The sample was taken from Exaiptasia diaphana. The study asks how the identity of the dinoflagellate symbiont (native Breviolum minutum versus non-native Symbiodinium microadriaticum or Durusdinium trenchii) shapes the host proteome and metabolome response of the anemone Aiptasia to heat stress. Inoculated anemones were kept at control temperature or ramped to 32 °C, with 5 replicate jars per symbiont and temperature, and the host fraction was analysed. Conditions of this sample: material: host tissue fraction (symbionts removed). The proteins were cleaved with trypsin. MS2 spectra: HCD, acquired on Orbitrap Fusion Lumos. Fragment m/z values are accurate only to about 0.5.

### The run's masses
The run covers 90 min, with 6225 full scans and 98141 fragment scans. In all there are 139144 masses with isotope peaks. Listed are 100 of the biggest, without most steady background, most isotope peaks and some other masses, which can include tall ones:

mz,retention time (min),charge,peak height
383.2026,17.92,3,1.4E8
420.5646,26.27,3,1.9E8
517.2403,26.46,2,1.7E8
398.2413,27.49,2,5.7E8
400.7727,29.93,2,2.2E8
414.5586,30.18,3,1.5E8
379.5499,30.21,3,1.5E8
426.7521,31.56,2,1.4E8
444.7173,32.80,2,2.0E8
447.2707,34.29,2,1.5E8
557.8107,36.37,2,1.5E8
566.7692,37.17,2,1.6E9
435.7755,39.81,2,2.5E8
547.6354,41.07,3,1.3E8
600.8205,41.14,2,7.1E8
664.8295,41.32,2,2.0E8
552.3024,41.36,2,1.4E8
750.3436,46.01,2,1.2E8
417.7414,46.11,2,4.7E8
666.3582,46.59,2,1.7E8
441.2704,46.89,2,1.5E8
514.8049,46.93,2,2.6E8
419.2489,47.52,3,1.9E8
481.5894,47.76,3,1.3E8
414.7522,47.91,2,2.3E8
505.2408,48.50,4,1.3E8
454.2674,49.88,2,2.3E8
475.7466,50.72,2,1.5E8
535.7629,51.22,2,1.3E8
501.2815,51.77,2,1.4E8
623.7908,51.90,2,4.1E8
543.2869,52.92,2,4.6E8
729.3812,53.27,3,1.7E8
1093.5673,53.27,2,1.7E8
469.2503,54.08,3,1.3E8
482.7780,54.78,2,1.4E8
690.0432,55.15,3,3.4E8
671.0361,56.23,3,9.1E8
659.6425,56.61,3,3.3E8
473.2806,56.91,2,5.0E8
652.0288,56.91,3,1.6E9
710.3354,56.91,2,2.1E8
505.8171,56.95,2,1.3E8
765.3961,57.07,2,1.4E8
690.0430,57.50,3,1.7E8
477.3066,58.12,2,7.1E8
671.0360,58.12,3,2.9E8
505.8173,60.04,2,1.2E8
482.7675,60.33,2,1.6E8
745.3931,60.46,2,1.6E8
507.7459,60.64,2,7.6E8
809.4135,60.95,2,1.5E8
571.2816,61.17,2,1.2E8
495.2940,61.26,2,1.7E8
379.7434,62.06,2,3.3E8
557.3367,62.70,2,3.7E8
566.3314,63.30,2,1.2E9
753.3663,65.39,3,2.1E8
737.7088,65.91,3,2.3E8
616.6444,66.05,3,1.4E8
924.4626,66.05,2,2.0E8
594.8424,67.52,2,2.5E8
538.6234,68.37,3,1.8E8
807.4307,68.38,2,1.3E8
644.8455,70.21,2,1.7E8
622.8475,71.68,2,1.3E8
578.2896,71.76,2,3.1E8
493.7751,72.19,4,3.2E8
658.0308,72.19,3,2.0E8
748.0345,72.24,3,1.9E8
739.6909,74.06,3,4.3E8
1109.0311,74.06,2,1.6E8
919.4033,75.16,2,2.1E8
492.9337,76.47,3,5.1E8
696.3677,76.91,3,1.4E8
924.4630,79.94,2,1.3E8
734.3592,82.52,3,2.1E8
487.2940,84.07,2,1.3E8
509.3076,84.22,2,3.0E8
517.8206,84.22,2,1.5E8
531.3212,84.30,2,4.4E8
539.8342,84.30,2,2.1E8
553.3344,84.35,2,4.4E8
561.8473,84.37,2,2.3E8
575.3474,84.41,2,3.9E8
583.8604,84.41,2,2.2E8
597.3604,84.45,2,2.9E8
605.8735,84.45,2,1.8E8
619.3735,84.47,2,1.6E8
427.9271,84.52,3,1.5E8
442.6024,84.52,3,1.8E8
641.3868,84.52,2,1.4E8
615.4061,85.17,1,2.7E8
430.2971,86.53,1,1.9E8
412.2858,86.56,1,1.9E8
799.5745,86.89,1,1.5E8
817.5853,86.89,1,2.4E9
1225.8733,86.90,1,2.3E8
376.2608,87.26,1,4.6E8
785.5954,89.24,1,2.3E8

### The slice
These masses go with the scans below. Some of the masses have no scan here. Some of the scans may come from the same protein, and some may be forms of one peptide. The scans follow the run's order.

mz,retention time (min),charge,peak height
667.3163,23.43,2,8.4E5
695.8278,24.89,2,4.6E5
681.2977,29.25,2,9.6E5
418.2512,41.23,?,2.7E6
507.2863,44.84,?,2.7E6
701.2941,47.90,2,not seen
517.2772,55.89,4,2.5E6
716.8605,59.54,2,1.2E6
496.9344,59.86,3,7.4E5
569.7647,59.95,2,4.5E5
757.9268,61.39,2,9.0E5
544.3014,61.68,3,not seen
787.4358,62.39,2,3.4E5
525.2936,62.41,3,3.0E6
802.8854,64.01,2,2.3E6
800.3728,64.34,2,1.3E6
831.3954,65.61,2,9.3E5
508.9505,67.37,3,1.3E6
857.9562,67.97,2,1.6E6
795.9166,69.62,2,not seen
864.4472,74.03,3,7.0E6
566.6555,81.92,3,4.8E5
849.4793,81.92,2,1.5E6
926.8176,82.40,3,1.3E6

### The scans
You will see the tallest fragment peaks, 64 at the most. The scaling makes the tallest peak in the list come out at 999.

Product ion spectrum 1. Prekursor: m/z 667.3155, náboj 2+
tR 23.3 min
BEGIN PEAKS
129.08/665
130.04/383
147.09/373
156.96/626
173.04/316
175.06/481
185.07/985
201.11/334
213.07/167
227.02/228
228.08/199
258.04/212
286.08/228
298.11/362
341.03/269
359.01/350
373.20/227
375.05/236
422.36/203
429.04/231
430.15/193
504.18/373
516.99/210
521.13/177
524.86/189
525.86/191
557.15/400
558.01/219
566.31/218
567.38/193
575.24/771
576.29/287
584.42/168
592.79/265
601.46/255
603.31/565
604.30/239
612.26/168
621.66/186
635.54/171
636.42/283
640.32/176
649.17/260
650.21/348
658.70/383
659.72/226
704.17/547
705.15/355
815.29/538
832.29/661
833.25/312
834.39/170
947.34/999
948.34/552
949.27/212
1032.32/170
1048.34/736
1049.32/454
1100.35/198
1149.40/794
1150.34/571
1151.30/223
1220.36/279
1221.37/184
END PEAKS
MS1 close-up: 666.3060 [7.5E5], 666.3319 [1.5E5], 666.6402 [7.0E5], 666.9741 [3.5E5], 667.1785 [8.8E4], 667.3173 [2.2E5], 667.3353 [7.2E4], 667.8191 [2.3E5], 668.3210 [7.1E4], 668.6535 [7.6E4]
Fragment ions:
m/z 175.06: y1
m/z 375.05: y3
m/z 504.18: y4
m/z 575.24: y5
m/z 704.17: y6
m/z 832.29: y7
m/z 947.34: y8
m/z 1048.34: y9
m/z 524.86: y9++
m/z 1149.40: y10
m/z 1220.36: y11
m/z 185.07: b2
m/z 286.08: b3
m/z 566.31: y10-H2O++
m/z 612.26: b6-H2O
m/z 258.04: a3
m/z 156.96: a2 or y1-H2O
m/z 576.29: y5 iso1
m/z 833.25: y7 iso1
m/z 948.34: y8 iso1
m/z 1049.32: y9 iso1
m/z 1150.34: y10 iso1
m/z 1221.37: y11 iso1
Proposed sequence: IATTDQEAEAER 99%
From: E1 ubiquitin-activating enzyme (A0A913XYA1)

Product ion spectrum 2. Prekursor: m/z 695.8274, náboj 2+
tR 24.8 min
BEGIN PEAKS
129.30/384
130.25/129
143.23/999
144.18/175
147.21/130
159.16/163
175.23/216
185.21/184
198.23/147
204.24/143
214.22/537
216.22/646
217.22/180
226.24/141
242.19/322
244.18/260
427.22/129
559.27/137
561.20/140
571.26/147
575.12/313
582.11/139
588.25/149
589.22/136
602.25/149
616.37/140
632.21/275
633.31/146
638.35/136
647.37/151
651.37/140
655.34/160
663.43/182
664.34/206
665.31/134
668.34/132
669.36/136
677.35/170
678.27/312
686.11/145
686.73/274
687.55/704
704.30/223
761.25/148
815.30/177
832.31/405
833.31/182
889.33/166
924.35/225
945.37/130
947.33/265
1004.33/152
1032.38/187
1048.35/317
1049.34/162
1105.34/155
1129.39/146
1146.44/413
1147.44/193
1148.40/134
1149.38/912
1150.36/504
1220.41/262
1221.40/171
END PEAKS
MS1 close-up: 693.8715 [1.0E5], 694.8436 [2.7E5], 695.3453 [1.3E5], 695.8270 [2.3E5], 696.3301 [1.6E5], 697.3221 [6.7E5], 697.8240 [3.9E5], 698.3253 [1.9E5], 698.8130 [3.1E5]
Relative to scan 1, this peptide measures about 57.02 Da heavier. The peaks in common include that scan's y1, y5, y6, y7, y8, y9, y10 and y11. Moved by the same mass: that scan's b2 to 242.19.
Fragment ions:
m/z 175.23: y1
m/z 575.12: y5
m/z 704.30: y6
m/z 832.31: y7
m/z 947.33: y8
m/z 1048.35: y9
m/z 1149.38: y10
m/z 1220.41: y11
m/z 242.19: b2
m/z 559.27: b5
m/z 815.30: y7-NH3
m/z 669.36: b6-H2O
m/z 143.23: a1
m/z 214.22: a2
m/z 686.73: precursor-H2O++
m/z 833.31: y7 iso1
m/z 1049.34: y9 iso1
m/z 1150.36: y10 iso1
m/z 1221.40: y11 iso1
Proposed sequence: [Carbamidomethyl]-IATTDQEAEAER 80%
From: E1 ubiquitin-activating enzyme (A0A913XYA1), if the peptide is right

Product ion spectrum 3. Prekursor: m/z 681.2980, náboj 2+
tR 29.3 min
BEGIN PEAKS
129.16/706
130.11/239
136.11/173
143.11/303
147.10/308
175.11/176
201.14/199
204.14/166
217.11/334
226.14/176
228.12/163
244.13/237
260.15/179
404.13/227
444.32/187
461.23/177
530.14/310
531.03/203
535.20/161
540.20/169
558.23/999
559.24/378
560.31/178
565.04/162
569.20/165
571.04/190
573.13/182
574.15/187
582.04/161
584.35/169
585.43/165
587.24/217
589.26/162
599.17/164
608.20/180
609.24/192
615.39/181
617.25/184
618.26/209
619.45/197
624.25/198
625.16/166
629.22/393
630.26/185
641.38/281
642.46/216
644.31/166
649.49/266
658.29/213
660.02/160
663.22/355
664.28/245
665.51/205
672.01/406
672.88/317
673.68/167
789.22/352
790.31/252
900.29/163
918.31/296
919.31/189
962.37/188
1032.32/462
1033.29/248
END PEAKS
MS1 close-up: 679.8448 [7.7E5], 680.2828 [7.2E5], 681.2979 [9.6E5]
Fragment ions:
m/z 147.10: y1
m/z 404.13: y3
m/z 461.23: y4
m/z 558.23: y5
m/z 629.22: y6
m/z 789.22: y7
m/z 918.31: y8
m/z 1032.32: y9
m/z 217.11: b2
m/z 573.13: b5
m/z 540.20: y5-H2O
m/z 900.29: y8-H2O
m/z 672.01: precursor-H2O++
m/z 559.24: y5 iso1
m/z 630.26: y6 iso1
m/z 919.31: y8 iso1
m/z 1033.29: y9 iso1
Proposed sequence: TDINEC[Carbamidomethyl]APGPC[Carbamidomethyl]K 99%
From: EGF-like domain-containing protein (A0A913YL76)

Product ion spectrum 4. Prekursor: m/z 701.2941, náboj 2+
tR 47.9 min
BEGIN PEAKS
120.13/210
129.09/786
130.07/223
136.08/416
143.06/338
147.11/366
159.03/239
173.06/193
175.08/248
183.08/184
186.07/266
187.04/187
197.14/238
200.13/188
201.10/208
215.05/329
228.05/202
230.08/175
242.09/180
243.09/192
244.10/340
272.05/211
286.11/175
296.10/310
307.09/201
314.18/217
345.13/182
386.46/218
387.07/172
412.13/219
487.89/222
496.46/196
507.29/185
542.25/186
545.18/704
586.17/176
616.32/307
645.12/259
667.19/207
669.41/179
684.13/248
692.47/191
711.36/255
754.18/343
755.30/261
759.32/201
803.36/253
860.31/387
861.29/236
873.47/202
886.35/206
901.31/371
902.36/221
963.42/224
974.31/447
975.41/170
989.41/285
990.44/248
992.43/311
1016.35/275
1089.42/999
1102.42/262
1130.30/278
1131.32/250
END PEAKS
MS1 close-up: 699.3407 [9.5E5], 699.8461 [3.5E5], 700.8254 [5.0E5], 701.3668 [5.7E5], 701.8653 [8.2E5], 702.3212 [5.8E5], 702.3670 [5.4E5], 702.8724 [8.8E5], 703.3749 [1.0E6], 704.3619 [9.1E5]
Fragment ions:
m/z 147.11: y1
m/z 507.29: y4
m/z 667.19: y5
m/z 754.18: y6
m/z 901.31: y7
m/z 1016.35: y8
m/z 1130.30: y9
m/z 173.06: b2
m/z 272.05: b3
m/z 129.09: y1-H2O
m/z 242.09: y2-H2O
m/z 243.09: y2-NH3
m/z 244.10: a3
m/z 692.47: precursor-H2O++
m/z 120.13: immonium F
m/z 902.36: y7 iso1
m/z 1131.32: y9 iso1
Proposed sequence: DGVNDFSC[Carbamidomethyl]SC[Carbamidomethyl]IK 99%
From: EGF-like domain-containing protein (A0A913YL76)

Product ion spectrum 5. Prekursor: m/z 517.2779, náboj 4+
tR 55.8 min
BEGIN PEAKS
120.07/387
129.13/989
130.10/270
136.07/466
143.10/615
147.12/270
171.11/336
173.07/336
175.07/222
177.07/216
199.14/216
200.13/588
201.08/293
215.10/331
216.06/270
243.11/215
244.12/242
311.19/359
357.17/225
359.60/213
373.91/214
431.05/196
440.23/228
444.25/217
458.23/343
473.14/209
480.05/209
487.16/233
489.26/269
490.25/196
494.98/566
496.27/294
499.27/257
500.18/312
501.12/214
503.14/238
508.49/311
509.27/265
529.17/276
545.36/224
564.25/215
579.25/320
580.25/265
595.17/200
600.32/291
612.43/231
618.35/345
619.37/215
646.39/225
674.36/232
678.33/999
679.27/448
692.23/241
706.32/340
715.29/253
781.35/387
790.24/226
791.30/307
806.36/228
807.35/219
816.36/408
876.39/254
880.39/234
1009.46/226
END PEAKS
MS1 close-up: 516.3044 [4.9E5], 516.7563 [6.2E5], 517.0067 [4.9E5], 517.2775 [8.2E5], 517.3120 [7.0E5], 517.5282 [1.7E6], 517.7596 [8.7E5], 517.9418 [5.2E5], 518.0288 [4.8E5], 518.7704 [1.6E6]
Fragment ions:
m/z 147.12: y1
m/z 489.26: y4
m/z 618.35: y5
m/z 781.35: y6
m/z 880.39: y7
m/z 1009.46: y8
m/z 173.07: b3++
m/z 458.23: b4
m/z 612.43: b6
m/z 444.25: b8++
m/z 529.17: b10++
m/z 129.13: y1-H2O
m/z 600.32: y5-H2O
m/z 199.14: b2-H2O
m/z 440.23: b4-H2O
m/z 136.07: immonium Y
Proposed sequence: TDKLPGM[Oxidation]QAVEVYETIKK 99%
From: E1 ubiquitin-activating enzyme (A0A913XYA1)

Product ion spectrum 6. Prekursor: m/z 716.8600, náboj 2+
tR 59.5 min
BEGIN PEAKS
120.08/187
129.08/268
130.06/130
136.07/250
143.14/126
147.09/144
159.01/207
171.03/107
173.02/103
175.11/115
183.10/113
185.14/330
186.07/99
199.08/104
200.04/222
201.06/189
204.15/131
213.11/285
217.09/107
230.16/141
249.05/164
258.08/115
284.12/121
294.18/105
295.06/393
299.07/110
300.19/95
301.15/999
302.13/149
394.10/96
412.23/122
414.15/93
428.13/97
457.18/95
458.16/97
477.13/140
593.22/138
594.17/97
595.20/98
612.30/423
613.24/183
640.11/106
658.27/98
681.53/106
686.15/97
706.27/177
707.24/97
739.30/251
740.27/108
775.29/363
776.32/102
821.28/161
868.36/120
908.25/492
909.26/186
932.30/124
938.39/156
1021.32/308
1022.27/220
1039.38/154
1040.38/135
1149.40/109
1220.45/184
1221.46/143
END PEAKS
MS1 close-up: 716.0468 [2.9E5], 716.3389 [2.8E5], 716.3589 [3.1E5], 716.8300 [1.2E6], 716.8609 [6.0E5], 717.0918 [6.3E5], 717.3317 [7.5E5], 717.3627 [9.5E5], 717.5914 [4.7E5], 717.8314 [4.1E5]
Fragment ions:
m/z 175.11: y1
m/z 593.22: y4
m/z 706.27: y5
m/z 821.28: y6
m/z 908.25: y7
m/z 1021.32: y8
m/z 1149.40: y9
m/z 1220.45: y10
m/z 213.11: b2
m/z 284.12: b3
m/z 412.23: b4
m/z 612.30: b6
m/z 394.10: b4-H2O
m/z 595.20: b6-NH3
m/z 185.14: a2
m/z 613.24: b6 iso1
m/z 707.24: y5 iso1
m/z 909.26: y7 iso1
m/z 1022.27: y8 iso1
m/z 1221.46: y10 iso1
Proposed sequence: LVAQLSDLEEC[Carbamidomethyl]R 99%
From: Beta-catenin-interacting ICAT domain-containing protein (A0A913Y3H8)

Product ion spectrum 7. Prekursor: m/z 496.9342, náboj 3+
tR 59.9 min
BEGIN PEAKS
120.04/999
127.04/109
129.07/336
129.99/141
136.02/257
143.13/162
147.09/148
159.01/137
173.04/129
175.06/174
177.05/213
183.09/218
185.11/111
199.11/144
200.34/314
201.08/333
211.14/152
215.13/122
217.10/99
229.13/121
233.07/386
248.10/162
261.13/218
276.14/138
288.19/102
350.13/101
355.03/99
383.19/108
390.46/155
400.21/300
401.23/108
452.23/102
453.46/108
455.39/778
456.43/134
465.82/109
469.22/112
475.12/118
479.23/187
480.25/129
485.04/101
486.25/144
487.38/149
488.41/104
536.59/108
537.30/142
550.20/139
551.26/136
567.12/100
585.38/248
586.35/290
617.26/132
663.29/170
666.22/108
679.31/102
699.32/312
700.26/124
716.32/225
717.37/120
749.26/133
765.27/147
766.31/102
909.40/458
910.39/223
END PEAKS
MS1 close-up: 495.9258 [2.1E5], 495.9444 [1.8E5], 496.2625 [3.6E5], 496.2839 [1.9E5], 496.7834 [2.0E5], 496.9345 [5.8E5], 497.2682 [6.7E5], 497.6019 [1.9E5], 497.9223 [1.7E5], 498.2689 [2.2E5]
Fragment ions:
m/z 175.06: y1
m/z 400.21: y3
m/z 201.08: y3++
m/z 586.35: y5
m/z 699.32: y6
m/z 350.13: y6++
m/z 909.40: y8
m/z 455.39: y8++
m/z 585.38: y10++
m/z 716.32: y12++
m/z 173.04: b2
m/z 452.23: b8++
m/z 383.19: y3-NH3
m/z 120.04: immonium F
m/z 136.02: immonium Y
m/z 401.23: y3 iso1
m/z 700.26: y6 iso1
m/z 910.39: y8 iso1
Proposed sequence: GDFPYPIIADPKR 99%
From: Thioredoxin domain-containing protein (A0A913Y990)

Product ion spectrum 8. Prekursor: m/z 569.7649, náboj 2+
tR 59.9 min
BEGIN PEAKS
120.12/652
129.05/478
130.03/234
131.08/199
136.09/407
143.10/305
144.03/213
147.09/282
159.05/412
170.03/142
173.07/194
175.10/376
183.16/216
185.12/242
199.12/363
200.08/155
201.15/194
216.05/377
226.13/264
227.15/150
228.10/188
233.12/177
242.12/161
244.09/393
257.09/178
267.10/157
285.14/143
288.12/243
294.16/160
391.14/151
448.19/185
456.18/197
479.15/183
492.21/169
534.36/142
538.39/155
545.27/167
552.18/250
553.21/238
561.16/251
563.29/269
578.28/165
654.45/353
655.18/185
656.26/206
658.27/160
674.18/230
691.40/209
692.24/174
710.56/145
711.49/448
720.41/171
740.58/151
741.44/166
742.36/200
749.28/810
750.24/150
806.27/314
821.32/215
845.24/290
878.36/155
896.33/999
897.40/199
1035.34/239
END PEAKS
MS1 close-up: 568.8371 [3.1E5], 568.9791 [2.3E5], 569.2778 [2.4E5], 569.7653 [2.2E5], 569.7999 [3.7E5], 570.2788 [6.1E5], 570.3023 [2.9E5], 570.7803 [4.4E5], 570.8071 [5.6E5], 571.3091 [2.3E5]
Fragment ions:
m/z 147.09: y1
m/z 294.16: y2
m/z 479.15: y4
m/z 578.28: y5
m/z 691.40: y6
m/z 806.27: y7
m/z 448.19: b3
m/z 845.24: b7
m/z 129.05: y1-H2O
m/z 120.12: immonium F
Proposed sequence: [Carbamidomethyl]-C[Carbamidomethyl]DDLVNAFK 25%; C[Carbamidomethyl]D[Carbamidomethyl]DLVNAFK 10%
Too few site-determining ions to place the modification firmly.
From: EGF-like domain-containing protein (A0A913YL76), if the peptide is right

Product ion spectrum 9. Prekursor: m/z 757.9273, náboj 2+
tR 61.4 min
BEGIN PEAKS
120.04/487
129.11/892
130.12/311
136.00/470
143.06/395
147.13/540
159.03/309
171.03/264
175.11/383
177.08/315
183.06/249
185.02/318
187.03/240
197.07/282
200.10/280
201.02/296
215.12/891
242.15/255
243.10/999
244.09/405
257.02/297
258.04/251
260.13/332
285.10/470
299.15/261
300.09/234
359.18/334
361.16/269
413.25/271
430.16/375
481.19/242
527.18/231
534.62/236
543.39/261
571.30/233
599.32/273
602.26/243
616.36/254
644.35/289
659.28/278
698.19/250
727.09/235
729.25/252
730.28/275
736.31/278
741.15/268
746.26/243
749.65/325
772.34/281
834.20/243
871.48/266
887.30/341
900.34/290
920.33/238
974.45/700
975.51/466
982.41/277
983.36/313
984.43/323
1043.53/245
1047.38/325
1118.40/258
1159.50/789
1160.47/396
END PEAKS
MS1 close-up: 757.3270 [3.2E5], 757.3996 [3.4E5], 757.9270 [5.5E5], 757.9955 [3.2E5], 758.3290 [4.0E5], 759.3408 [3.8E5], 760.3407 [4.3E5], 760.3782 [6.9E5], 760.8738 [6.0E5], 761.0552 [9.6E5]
Fragment ions:
m/z 147.13: y1
m/z 260.13: y2
m/z 359.18: y3
m/z 430.16: y4
m/z 543.39: y5
m/z 644.35: y6
m/z 772.34: y7
m/z 887.30: y8
m/z 974.45: y9
m/z 1159.50: y11
m/z 243.10: b2
m/z 413.25: b4
m/z 129.11: y1-H2O
m/z 242.15: y2-H2O
m/z 215.12: a2
m/z 975.51: y9 iso1
m/z 1160.47: y11 iso1
Proposed sequence: EIIGQSDQTLAVIK 99%
From: Uncharacterized protein (A0A913XMC6)

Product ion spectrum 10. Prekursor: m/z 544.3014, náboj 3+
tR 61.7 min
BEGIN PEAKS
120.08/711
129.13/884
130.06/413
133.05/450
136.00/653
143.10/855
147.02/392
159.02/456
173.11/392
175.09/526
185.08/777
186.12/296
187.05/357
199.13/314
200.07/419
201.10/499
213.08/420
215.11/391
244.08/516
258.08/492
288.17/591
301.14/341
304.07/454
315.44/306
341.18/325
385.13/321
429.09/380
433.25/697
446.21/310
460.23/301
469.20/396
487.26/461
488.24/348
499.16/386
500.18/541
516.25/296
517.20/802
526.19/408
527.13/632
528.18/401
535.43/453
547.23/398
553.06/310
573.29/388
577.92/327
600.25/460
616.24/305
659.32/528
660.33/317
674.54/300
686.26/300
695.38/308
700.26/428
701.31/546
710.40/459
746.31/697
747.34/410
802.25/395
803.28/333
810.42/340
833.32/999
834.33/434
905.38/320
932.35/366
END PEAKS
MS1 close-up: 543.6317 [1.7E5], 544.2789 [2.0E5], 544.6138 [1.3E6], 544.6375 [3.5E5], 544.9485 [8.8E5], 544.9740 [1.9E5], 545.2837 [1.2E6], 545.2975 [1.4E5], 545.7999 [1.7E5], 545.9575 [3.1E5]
Fragment ions:
m/z 147.02: y1
m/z 244.08: y2
m/z 600.25: y5
m/z 810.42: y7
m/z 695.38: y12++
m/z 516.25: b9++
m/z 487.26: y4 or y8++
m/z 686.26: y12-H2O++ or b12-NH3++
m/z 120.08: immonium F
m/z 136.00: immonium Y
Proposed sequence: LKGDFPYPIIAD[Carbamidomethyl]PK 70%
From: Thioredoxin domain-containing protein (A0A913Y990), if the peptide is right

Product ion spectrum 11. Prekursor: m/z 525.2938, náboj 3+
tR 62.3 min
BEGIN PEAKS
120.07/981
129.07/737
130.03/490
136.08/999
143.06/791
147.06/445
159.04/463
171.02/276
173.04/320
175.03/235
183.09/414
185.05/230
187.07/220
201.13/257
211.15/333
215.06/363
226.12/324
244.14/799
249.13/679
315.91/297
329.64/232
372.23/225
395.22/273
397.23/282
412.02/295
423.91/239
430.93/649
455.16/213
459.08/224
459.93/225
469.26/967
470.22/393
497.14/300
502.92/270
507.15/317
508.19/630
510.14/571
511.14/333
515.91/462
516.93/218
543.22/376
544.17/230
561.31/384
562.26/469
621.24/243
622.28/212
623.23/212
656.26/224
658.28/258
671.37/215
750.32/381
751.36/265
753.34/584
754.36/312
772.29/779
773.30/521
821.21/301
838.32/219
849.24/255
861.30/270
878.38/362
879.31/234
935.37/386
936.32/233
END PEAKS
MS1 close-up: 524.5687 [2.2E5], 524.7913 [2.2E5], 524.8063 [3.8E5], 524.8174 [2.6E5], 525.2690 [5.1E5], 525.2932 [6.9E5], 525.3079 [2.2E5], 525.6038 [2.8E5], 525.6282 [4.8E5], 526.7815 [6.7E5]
Fragment ions:
m/z 147.06: y1
m/z 244.14: y2
m/z 543.22: y5
m/z 656.26: y6
m/z 753.34: y7
m/z 507.15: y9++
m/z 561.31: b5
m/z 658.28: b6
m/z 329.64: b6++
m/z 459.93: b8++
m/z 129.07: y1-H2O
m/z 226.12: y2-H2O
m/z 397.23: b4-NH3
m/z 120.07: immonium F
m/z 136.08: immonium Y
m/z 754.36: y7 iso1
Proposed sequence: LKGDFPYPIIADPK 98%
From: Thioredoxin domain-containing protein (A0A913Y990)

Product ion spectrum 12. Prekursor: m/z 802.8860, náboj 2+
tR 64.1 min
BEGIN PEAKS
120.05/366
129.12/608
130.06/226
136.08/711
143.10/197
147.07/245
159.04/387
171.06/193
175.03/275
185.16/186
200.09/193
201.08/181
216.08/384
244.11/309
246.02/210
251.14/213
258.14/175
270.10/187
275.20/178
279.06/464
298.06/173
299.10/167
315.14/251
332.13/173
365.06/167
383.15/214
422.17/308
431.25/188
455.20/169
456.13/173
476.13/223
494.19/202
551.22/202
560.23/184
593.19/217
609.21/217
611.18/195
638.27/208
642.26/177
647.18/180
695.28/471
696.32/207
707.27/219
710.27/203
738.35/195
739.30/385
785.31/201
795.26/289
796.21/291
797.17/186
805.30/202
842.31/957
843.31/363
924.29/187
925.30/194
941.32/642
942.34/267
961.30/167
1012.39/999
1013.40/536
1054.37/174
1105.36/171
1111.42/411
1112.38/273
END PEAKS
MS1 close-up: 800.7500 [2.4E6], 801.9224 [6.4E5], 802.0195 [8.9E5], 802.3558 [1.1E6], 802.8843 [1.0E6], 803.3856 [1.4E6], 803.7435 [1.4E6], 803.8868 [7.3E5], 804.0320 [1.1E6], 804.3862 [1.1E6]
Fragment ions:
m/z 147.07: y1
m/z 275.20: y2
m/z 422.17: y3
m/z 551.22: y4
m/z 638.27: y5
m/z 695.28: y6
m/z 842.31: y7
m/z 941.32: y8
m/z 1012.39: y9
m/z 1111.42: y10
m/z 279.06: b2
m/z 494.19: b4
m/z 593.19: b5
m/z 1054.37: b10
m/z 129.12: y1-H2O
m/z 476.13: b4-H2O
m/z 647.18: b6-NH3
m/z 120.05: immonium F
m/z 696.32: y6 iso1
m/z 843.31: y7 iso1
m/z 942.34: y8 iso1
m/z 1013.40: y9 iso1
m/z 1112.38: y10 iso1
Proposed sequence: YDSQVAVFGSEFQK 99%
From: E1 ubiquitin-activating enzyme (A0A913XYA1)

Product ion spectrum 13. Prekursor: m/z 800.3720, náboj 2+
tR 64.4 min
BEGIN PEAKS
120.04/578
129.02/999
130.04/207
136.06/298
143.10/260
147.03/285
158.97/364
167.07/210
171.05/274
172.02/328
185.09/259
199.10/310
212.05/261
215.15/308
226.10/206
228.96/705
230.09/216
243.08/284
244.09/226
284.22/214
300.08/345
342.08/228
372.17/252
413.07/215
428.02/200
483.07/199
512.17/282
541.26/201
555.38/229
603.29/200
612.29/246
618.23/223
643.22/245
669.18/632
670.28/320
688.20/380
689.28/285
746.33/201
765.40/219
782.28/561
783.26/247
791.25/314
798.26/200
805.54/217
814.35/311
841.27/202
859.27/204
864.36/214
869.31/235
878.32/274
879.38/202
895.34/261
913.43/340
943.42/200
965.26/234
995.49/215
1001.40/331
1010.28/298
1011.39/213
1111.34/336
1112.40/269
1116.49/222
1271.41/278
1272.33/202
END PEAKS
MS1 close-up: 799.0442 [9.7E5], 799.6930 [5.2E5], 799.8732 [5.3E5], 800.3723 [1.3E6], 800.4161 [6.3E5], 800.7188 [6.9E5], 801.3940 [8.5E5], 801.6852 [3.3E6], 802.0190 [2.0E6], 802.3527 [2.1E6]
Fragment ions:
m/z 147.03: y1
m/z 612.29: y5
m/z 669.18: y6
m/z 782.28: y7
m/z 895.34: y8
m/z 1010.28: y9
m/z 1111.34: y10
m/z 1271.41: y11
m/z 172.02: b2
m/z 228.96: b3
m/z 129.02: y1-H2O
m/z 878.32: y8-NH3
m/z 212.05: b3-NH3
m/z 300.08: a4
m/z 120.04: immonium F
m/z 670.28: y6 iso1
m/z 783.26: y7 iso1
m/z 1011.39: y9 iso1
m/z 1112.40: y10 iso1
m/z 1272.33: y11 iso1
Proposed sequence: NGGVC[Carbamidomethyl]TDIIGGFTC[Carbamidomethyl]K at M+1 99%
From: EGF-like domain-containing protein (A0A913YL76)

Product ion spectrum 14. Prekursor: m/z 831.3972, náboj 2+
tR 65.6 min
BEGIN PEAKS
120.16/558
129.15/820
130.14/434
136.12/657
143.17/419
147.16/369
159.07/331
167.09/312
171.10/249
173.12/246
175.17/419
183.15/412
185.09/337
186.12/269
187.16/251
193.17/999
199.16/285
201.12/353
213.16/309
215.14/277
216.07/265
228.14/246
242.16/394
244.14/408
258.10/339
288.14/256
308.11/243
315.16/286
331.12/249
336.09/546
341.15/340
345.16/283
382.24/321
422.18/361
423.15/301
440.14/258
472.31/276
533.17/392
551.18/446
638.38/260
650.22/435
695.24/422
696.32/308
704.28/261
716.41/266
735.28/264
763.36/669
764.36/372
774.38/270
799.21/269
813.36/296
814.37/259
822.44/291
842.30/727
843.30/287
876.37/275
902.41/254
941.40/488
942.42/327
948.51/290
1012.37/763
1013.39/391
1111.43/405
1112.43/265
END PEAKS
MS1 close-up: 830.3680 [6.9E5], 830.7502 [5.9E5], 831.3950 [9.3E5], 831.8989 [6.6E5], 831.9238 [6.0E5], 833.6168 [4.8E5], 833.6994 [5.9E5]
Fragment ions:
m/z 147.16: y1
m/z 422.18: y3
m/z 638.38: y5
m/z 695.24: y6
m/z 842.30: y7
m/z 941.40: y8
m/z 1012.37: y9
m/z 336.09: b2
m/z 650.22: b5
m/z 533.17: b4-H2O
m/z 704.28: b6-NH3
m/z 308.11: a2
m/z 551.18: y4 or b4
m/z 1111.43: y10 or b10
m/z 822.44: precursor-H2O++
m/z 120.16: immonium F
m/z 843.30: y7 iso1
m/z 942.42: y8 iso1
m/z 1013.39: y9 iso1
Proposed sequence: YD[Carbamidomethyl]SQVAVFGSEFQK 40%; [Carbamidomethyl]-YDSQVAVFGSEFQK 30%
Too few site-determining ions to place the modification firmly.
From: E1 ubiquitin-activating enzyme (A0A913XYA1), if the peptide is right

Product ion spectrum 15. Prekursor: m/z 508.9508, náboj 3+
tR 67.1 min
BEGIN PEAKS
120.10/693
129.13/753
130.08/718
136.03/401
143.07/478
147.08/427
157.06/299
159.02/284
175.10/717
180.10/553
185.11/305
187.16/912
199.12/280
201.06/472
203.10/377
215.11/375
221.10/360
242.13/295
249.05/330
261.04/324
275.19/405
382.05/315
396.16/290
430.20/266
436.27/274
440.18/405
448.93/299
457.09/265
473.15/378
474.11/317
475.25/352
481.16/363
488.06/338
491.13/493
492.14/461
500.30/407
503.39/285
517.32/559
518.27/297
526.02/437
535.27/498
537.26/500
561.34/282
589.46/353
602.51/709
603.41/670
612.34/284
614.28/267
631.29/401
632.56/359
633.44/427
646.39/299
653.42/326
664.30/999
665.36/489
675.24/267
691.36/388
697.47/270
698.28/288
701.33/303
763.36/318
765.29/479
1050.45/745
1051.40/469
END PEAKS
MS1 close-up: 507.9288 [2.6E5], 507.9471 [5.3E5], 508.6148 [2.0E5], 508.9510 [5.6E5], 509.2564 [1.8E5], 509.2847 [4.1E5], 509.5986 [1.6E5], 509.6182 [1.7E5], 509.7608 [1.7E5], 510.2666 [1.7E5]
Fragment ions:
m/z 147.08: y1
m/z 275.19: y2
m/z 535.27: y4
m/z 664.30: y5
m/z 763.36: y6
m/z 1050.45: y9
m/z 526.02: y9++
m/z 261.04: b2
m/z 517.32: y4-H2O
m/z 646.39: y5-H2O
m/z 697.47: y12-H2O++
m/z 457.09: b4-H2O
m/z 382.05: y6++ or b7++
m/z 475.25: y8++ or b4
m/z 120.10: immonium F
m/z 665.36: y5 iso1
m/z 1051.40: y9 iso1
Proposed sequence: IM[Oxidation]TITDAVEFLKK 99%
From: Acyl carrier protein (A0A913X9Y5)

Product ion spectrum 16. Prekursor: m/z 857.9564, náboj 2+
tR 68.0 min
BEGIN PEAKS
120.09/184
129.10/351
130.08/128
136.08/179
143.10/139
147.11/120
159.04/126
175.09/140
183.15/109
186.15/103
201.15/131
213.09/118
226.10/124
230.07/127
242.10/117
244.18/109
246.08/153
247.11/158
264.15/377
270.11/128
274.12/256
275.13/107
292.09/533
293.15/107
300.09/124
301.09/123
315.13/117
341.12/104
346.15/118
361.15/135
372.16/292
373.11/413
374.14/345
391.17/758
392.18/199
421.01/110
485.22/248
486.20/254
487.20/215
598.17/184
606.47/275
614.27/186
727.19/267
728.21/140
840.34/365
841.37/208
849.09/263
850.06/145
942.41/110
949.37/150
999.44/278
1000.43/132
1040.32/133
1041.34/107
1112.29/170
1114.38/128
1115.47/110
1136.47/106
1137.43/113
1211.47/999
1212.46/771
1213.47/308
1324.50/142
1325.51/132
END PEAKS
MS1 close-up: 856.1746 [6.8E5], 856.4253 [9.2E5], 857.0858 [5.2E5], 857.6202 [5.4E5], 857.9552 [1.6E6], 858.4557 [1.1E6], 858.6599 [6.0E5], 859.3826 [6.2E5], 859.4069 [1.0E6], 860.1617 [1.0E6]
Fragment ions:
m/z 147.11: y1
m/z 315.13: y3
m/z 372.16: y4
m/z 485.22: y5
m/z 614.27: y6
m/z 942.41: y9
m/z 999.44: y10
m/z 1114.38: y11
m/z 1211.47: y12
m/z 606.47: y12++
m/z 1324.50: y13
m/z 292.09: b2
m/z 391.17: b3
m/z 129.10: y1-H2O
m/z 274.12: b2-H2O
m/z 373.11: b3-H2O
m/z 486.20: b4-H2O
m/z 264.15: a2
m/z 849.09: precursor-H2O++
m/z 136.08: immonium Y
m/z 392.18: b3 iso1
m/z 1000.43: y10 iso1
m/z 1115.47: y11 iso1
m/z 1212.46: y12 iso1
m/z 1325.51: y13 iso1
Proposed sequence: QYVLPDGSQIEIGPAK 99%
From: Beta-centractin (A0A913Y1N4)

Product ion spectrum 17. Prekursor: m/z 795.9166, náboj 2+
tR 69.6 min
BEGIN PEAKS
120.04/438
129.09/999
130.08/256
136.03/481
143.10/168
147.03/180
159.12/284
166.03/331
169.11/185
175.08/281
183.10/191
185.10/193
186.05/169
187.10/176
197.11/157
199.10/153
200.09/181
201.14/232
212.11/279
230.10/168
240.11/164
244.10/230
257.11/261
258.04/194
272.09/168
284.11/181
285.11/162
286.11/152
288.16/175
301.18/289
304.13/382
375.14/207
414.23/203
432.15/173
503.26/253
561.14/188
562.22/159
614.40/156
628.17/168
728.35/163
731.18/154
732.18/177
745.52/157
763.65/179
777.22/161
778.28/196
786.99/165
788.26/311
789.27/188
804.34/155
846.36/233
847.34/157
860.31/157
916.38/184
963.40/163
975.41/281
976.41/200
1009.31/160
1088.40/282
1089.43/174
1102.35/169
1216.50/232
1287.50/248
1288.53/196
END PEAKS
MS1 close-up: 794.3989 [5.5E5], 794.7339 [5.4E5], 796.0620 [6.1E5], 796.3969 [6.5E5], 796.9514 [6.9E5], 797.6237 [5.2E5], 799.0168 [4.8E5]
Fragment ions:
m/z 147.03: y1
m/z 244.10: y2
m/z 301.18: y3
m/z 414.23: y4
m/z 561.14: y5
m/z 846.36: y8
m/z 975.41: y9
m/z 1088.40: y10
m/z 1216.50: y12
m/z 1287.50: y13
m/z 304.13: b2
m/z 375.14: b3
m/z 432.15: b4
m/z 503.26: b5
m/z 284.11: y3-NH3
m/z 129.09: a1
m/z 786.99: precursor-H2O++
m/z 120.04: immonium F
m/z 847.34: y8 iso1
m/z 976.41: y9 iso1
m/z 1089.43: y10 iso1
m/z 1288.53: y13 iso1
Proposed sequence: [Carbamidomethyl]-VM[Oxidation]AGALEGDIFIGPK 90%
From: Beta-centractin (A0A913Y1N4)

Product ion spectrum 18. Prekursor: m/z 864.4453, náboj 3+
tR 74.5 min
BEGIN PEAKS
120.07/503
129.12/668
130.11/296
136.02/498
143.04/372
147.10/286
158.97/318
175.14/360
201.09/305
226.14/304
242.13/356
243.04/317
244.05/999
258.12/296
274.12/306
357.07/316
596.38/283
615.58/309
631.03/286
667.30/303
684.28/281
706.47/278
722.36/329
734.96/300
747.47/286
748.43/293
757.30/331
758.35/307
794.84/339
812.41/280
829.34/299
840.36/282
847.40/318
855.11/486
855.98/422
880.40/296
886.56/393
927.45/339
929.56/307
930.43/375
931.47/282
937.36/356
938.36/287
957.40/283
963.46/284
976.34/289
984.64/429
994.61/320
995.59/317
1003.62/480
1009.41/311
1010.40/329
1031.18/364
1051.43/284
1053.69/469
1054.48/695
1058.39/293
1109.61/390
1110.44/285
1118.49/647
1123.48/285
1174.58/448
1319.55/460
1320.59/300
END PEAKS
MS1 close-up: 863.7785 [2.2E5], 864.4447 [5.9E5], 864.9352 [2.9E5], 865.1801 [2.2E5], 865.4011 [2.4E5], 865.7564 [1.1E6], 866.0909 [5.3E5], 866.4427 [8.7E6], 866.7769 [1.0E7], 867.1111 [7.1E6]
Fragment ions:
m/z 175.14: y1
m/z 596.38: y5
m/z 667.30: y6
m/z 1010.40: y9
m/z 1123.48: y10
m/z 1319.55: y12
m/z 757.30: y13++
m/z 886.56: y15++
m/z 930.43: y16++
m/z 1003.62: y17++
m/z 1054.48: y18++
m/z 1118.49: y19++
m/z 1174.58: y20++
m/z 244.05: b2
m/z 357.07: b3
m/z 734.96: b12++
m/z 963.46: b16++
m/z 880.40: y8-NH3
m/z 748.43: y13-H2O++
m/z 120.07: immonium F
m/z 1320.59: y12 iso1
Proposed sequence: DQLQTFSEEH[Carbamidomethyl]PVLLTEAPLNPR 65%; DQLQTFSEE[Carbamidomethyl]HPVLLTEAPLNPR 5%
Too few site-determining ions to place the modification firmly.
From: Beta-centractin (A0A913Y1N4), if the peptide is right

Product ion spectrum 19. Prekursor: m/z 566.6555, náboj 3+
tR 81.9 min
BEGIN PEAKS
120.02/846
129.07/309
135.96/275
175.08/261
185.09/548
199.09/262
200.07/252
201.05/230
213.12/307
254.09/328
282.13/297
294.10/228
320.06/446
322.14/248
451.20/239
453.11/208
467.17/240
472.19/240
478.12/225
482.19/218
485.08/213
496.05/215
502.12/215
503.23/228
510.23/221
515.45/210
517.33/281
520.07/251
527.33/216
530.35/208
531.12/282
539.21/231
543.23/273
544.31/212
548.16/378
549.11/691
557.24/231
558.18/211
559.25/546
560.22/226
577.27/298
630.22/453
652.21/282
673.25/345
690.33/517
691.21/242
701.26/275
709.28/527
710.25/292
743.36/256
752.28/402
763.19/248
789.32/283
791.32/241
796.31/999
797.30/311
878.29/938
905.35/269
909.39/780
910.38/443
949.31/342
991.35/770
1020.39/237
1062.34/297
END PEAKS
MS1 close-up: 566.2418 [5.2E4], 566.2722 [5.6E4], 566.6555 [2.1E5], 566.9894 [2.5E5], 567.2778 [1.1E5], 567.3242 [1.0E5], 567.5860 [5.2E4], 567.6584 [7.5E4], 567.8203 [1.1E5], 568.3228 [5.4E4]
Fragment ions:
m/z 294.10: y2
m/z 652.21: y6
m/z 709.28: y7
m/z 796.31: y8
m/z 909.39: y9
m/z 743.36: y14++
m/z 213.12: b2
m/z 577.27: b5
m/z 690.33: b6
m/z 789.32: b7
m/z 129.07: y1-H2O
m/z 559.25: b5-H2O
m/z 673.25: b6-NH3
m/z 543.23: b11-H2O++
m/z 185.09: a2
m/z 120.02: immonium F
m/z 135.96: immonium Y
m/z 691.21: b6 iso1
m/z 710.25: y7 iso1
m/z 797.30: y8 iso1
m/z 910.38: y9 iso1
Proposed sequence: VLYSNIVLSGGSTLFK 99%
From: Beta-centractin (A0A913Y1N4)

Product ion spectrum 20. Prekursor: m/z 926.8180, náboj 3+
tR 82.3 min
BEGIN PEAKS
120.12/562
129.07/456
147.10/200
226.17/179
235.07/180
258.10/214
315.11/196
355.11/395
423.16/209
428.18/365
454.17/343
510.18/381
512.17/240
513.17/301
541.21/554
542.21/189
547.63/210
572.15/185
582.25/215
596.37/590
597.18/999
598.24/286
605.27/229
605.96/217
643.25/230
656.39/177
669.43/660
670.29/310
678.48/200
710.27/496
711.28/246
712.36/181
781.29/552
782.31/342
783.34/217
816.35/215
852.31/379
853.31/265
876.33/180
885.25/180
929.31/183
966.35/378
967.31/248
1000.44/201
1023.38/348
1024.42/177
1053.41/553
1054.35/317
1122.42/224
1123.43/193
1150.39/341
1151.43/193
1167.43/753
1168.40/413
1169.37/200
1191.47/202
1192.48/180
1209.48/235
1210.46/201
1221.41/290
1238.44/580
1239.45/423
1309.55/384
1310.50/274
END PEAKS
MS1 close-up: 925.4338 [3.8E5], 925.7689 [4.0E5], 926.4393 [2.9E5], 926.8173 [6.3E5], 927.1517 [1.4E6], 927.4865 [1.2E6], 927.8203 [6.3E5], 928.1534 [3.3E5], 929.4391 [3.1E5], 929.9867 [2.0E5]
Fragment ions:
m/z 147.10: y1
m/z 423.16: y3
m/z 510.18: y4
m/z 597.18: y5
m/z 710.27: y6
m/z 781.29: y7
m/z 852.31: y8
m/z 966.35: y9
m/z 1053.41: y10
m/z 1167.43: y11
m/z 1238.44: y12
m/z 1309.55: y13
m/z 428.18: b4
m/z 541.21: b5
m/z 669.43: b6
m/z 1023.38: b9
m/z 512.17: b9++
m/z 1122.42: b10
m/z 1209.48: b11
m/z 605.27: b11++
m/z 129.07: y1-H2O
m/z 258.10: y2-H2O
m/z 1150.39: y11-NH3
m/z 1221.41: y12-NH3
m/z 876.33: b8-H2O
m/z 1191.47: b11-H2O
m/z 120.12: immonium F
m/z 542.21: b5 iso1
m/z 598.24: y5 iso1
m/z 670.29: b6 iso1
m/z 711.28: y6 iso1
m/z 782.31: y7 iso1
m/z 853.31: y8 iso1
m/z 967.31: y9 iso1
m/z 1024.42: b9 iso1
m/z 1054.35: y10 iso1
m/z 1123.43: b10 iso1
m/z 1151.43: y11-NH3 iso1
m/z 1168.40: y11 iso1
m/z 1210.46: b11 iso1
m/z 1239.45: y12 iso1
m/z 1310.50: y13 iso1
Proposed sequence: LGEQLKPQEVSFLAANSNAALSSFEK 99%
From: Beta-catenin-interacting ICAT domain-containing protein (A0A913Y3H8)

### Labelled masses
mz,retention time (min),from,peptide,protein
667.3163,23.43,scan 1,IATTDQEAEAER,E1 ubiquitin-activating enzyme (A0A913XYA1)
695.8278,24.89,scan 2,[Carbamidomethyl]-IATTDQEAEAER (uncertain),"E1 ubiquitin-activating enzyme (A0A913XYA1), if the peptide is right"
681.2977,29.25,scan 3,TDINEC[Carbamidomethyl]APGPC[Carbamidomethyl]K,EGF-like domain-containing protein (A0A913YL76)
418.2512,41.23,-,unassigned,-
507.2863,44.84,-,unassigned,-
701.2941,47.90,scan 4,DGVNDFSC[Carbamidomethyl]SC[Carbamidomethyl]IK,EGF-like domain-containing protein (A0A913YL76)
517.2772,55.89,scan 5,TDKLPGM[Oxidation]QAVEVYETIKK,E1 ubiquitin-activating enzyme (A0A913XYA1)
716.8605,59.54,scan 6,LVAQLSDLEEC[Carbamidomethyl]R,Beta-catenin-interacting ICAT domain-containing protein (A0A913Y3H8)
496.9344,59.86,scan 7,GDFPYPIIADPKR,Thioredoxin domain-containing protein (A0A913Y990)
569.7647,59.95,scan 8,[Carbamidomethyl]-C[Carbamidomethyl]DDLVNAFK (only a guess),"EGF-like domain-containing protein (A0A913YL76), if the peptide is right"
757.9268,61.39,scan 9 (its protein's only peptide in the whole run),EIIGQSDQTLAVIK,Uncharacterized protein (A0A913XMC6) (rests on one peptide)
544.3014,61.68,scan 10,LKGDFPYPIIAD[Carbamidomethyl]PK (uncertain),"Thioredoxin domain-containing protein (A0A913Y990), if the peptide is right"
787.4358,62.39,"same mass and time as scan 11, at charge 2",LKGDFPYPIIADPK,Thioredoxin domain-containing protein (A0A913Y990)
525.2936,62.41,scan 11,LKGDFPYPIIADPK,Thioredoxin domain-containing protein (A0A913Y990)
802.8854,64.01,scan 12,YDSQVAVFGSEFQK,E1 ubiquitin-activating enzyme (A0A913XYA1)
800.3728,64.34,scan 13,NGGVC[Carbamidomethyl]TDIIGGFTC[Carbamidomethyl]K at M+1,EGF-like domain-containing protein (A0A913YL76)
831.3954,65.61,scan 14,YD[Carbamidomethyl]SQVAVFGSEFQK (only a guess),"E1 ubiquitin-activating enzyme (A0A913XYA1), if the peptide is right"
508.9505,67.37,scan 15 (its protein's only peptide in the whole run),IM[Oxidation]TITDAVEFLKK,Acyl carrier protein (A0A913X9Y5) (rests on one peptide)
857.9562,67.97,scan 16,QYVLPDGSQIEIGPAK,Beta-centractin (A0A913Y1N4)
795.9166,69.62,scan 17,[Carbamidomethyl]-VM[Oxidation]AGALEGDIFIGPK,Beta-centractin (A0A913Y1N4)
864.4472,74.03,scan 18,DQLQTFSEEH[Carbamidomethyl]PVLLTEAPLNPR (uncertain),"Beta-centractin (A0A913Y1N4), if the peptide is right"
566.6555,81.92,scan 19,VLYSNIVLSGGSTLFK,Beta-centractin (A0A913Y1N4)
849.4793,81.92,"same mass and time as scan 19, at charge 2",VLYSNIVLSGGSTLFK,Beta-centractin (A0A913Y1N4)
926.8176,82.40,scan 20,LGEQLKPQEVSFLAANSNAALSSFEK,Beta-catenin-interacting ICAT domain-containing protein (A0A913Y3H8)

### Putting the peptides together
- Scans 1, 5 and 12: 3 peptides of E1 ubiquitin-activating enzyme (A0A913XYA1). These scans cover residues 454-467, 679-696 and 810-821 of its 1061 residues. Scans 2 and 14 may belong here too.
- Scans 3, 4 and 13: 3 peptides of EGF-like domain-containing protein (A0A913YL76). These scans cover residues 1090-1104, 1592-1603 and 2684-2695 of its 4843 residues. Scan 8 may belong here too.
- Scans 6 and 20: 2 peptides of Beta-catenin-interacting ICAT domain-containing protein (A0A913Y3H8). These scans cover residues 23-34 and 141-166 of its 190 residues.
- Scans 7 and 11: 2 peptides of Thioredoxin domain-containing protein (A0A913Y990). These scans cover residues 89-103 of its 219 residues. Scan 10 may belong here too.
- Scans 16, 17 and 19: 3 peptides of Beta-centractin (A0A913Y1N4). These scans cover residues 47-61, 240-255 and 293-308 of its 376 residues. Scan 18 may belong here too.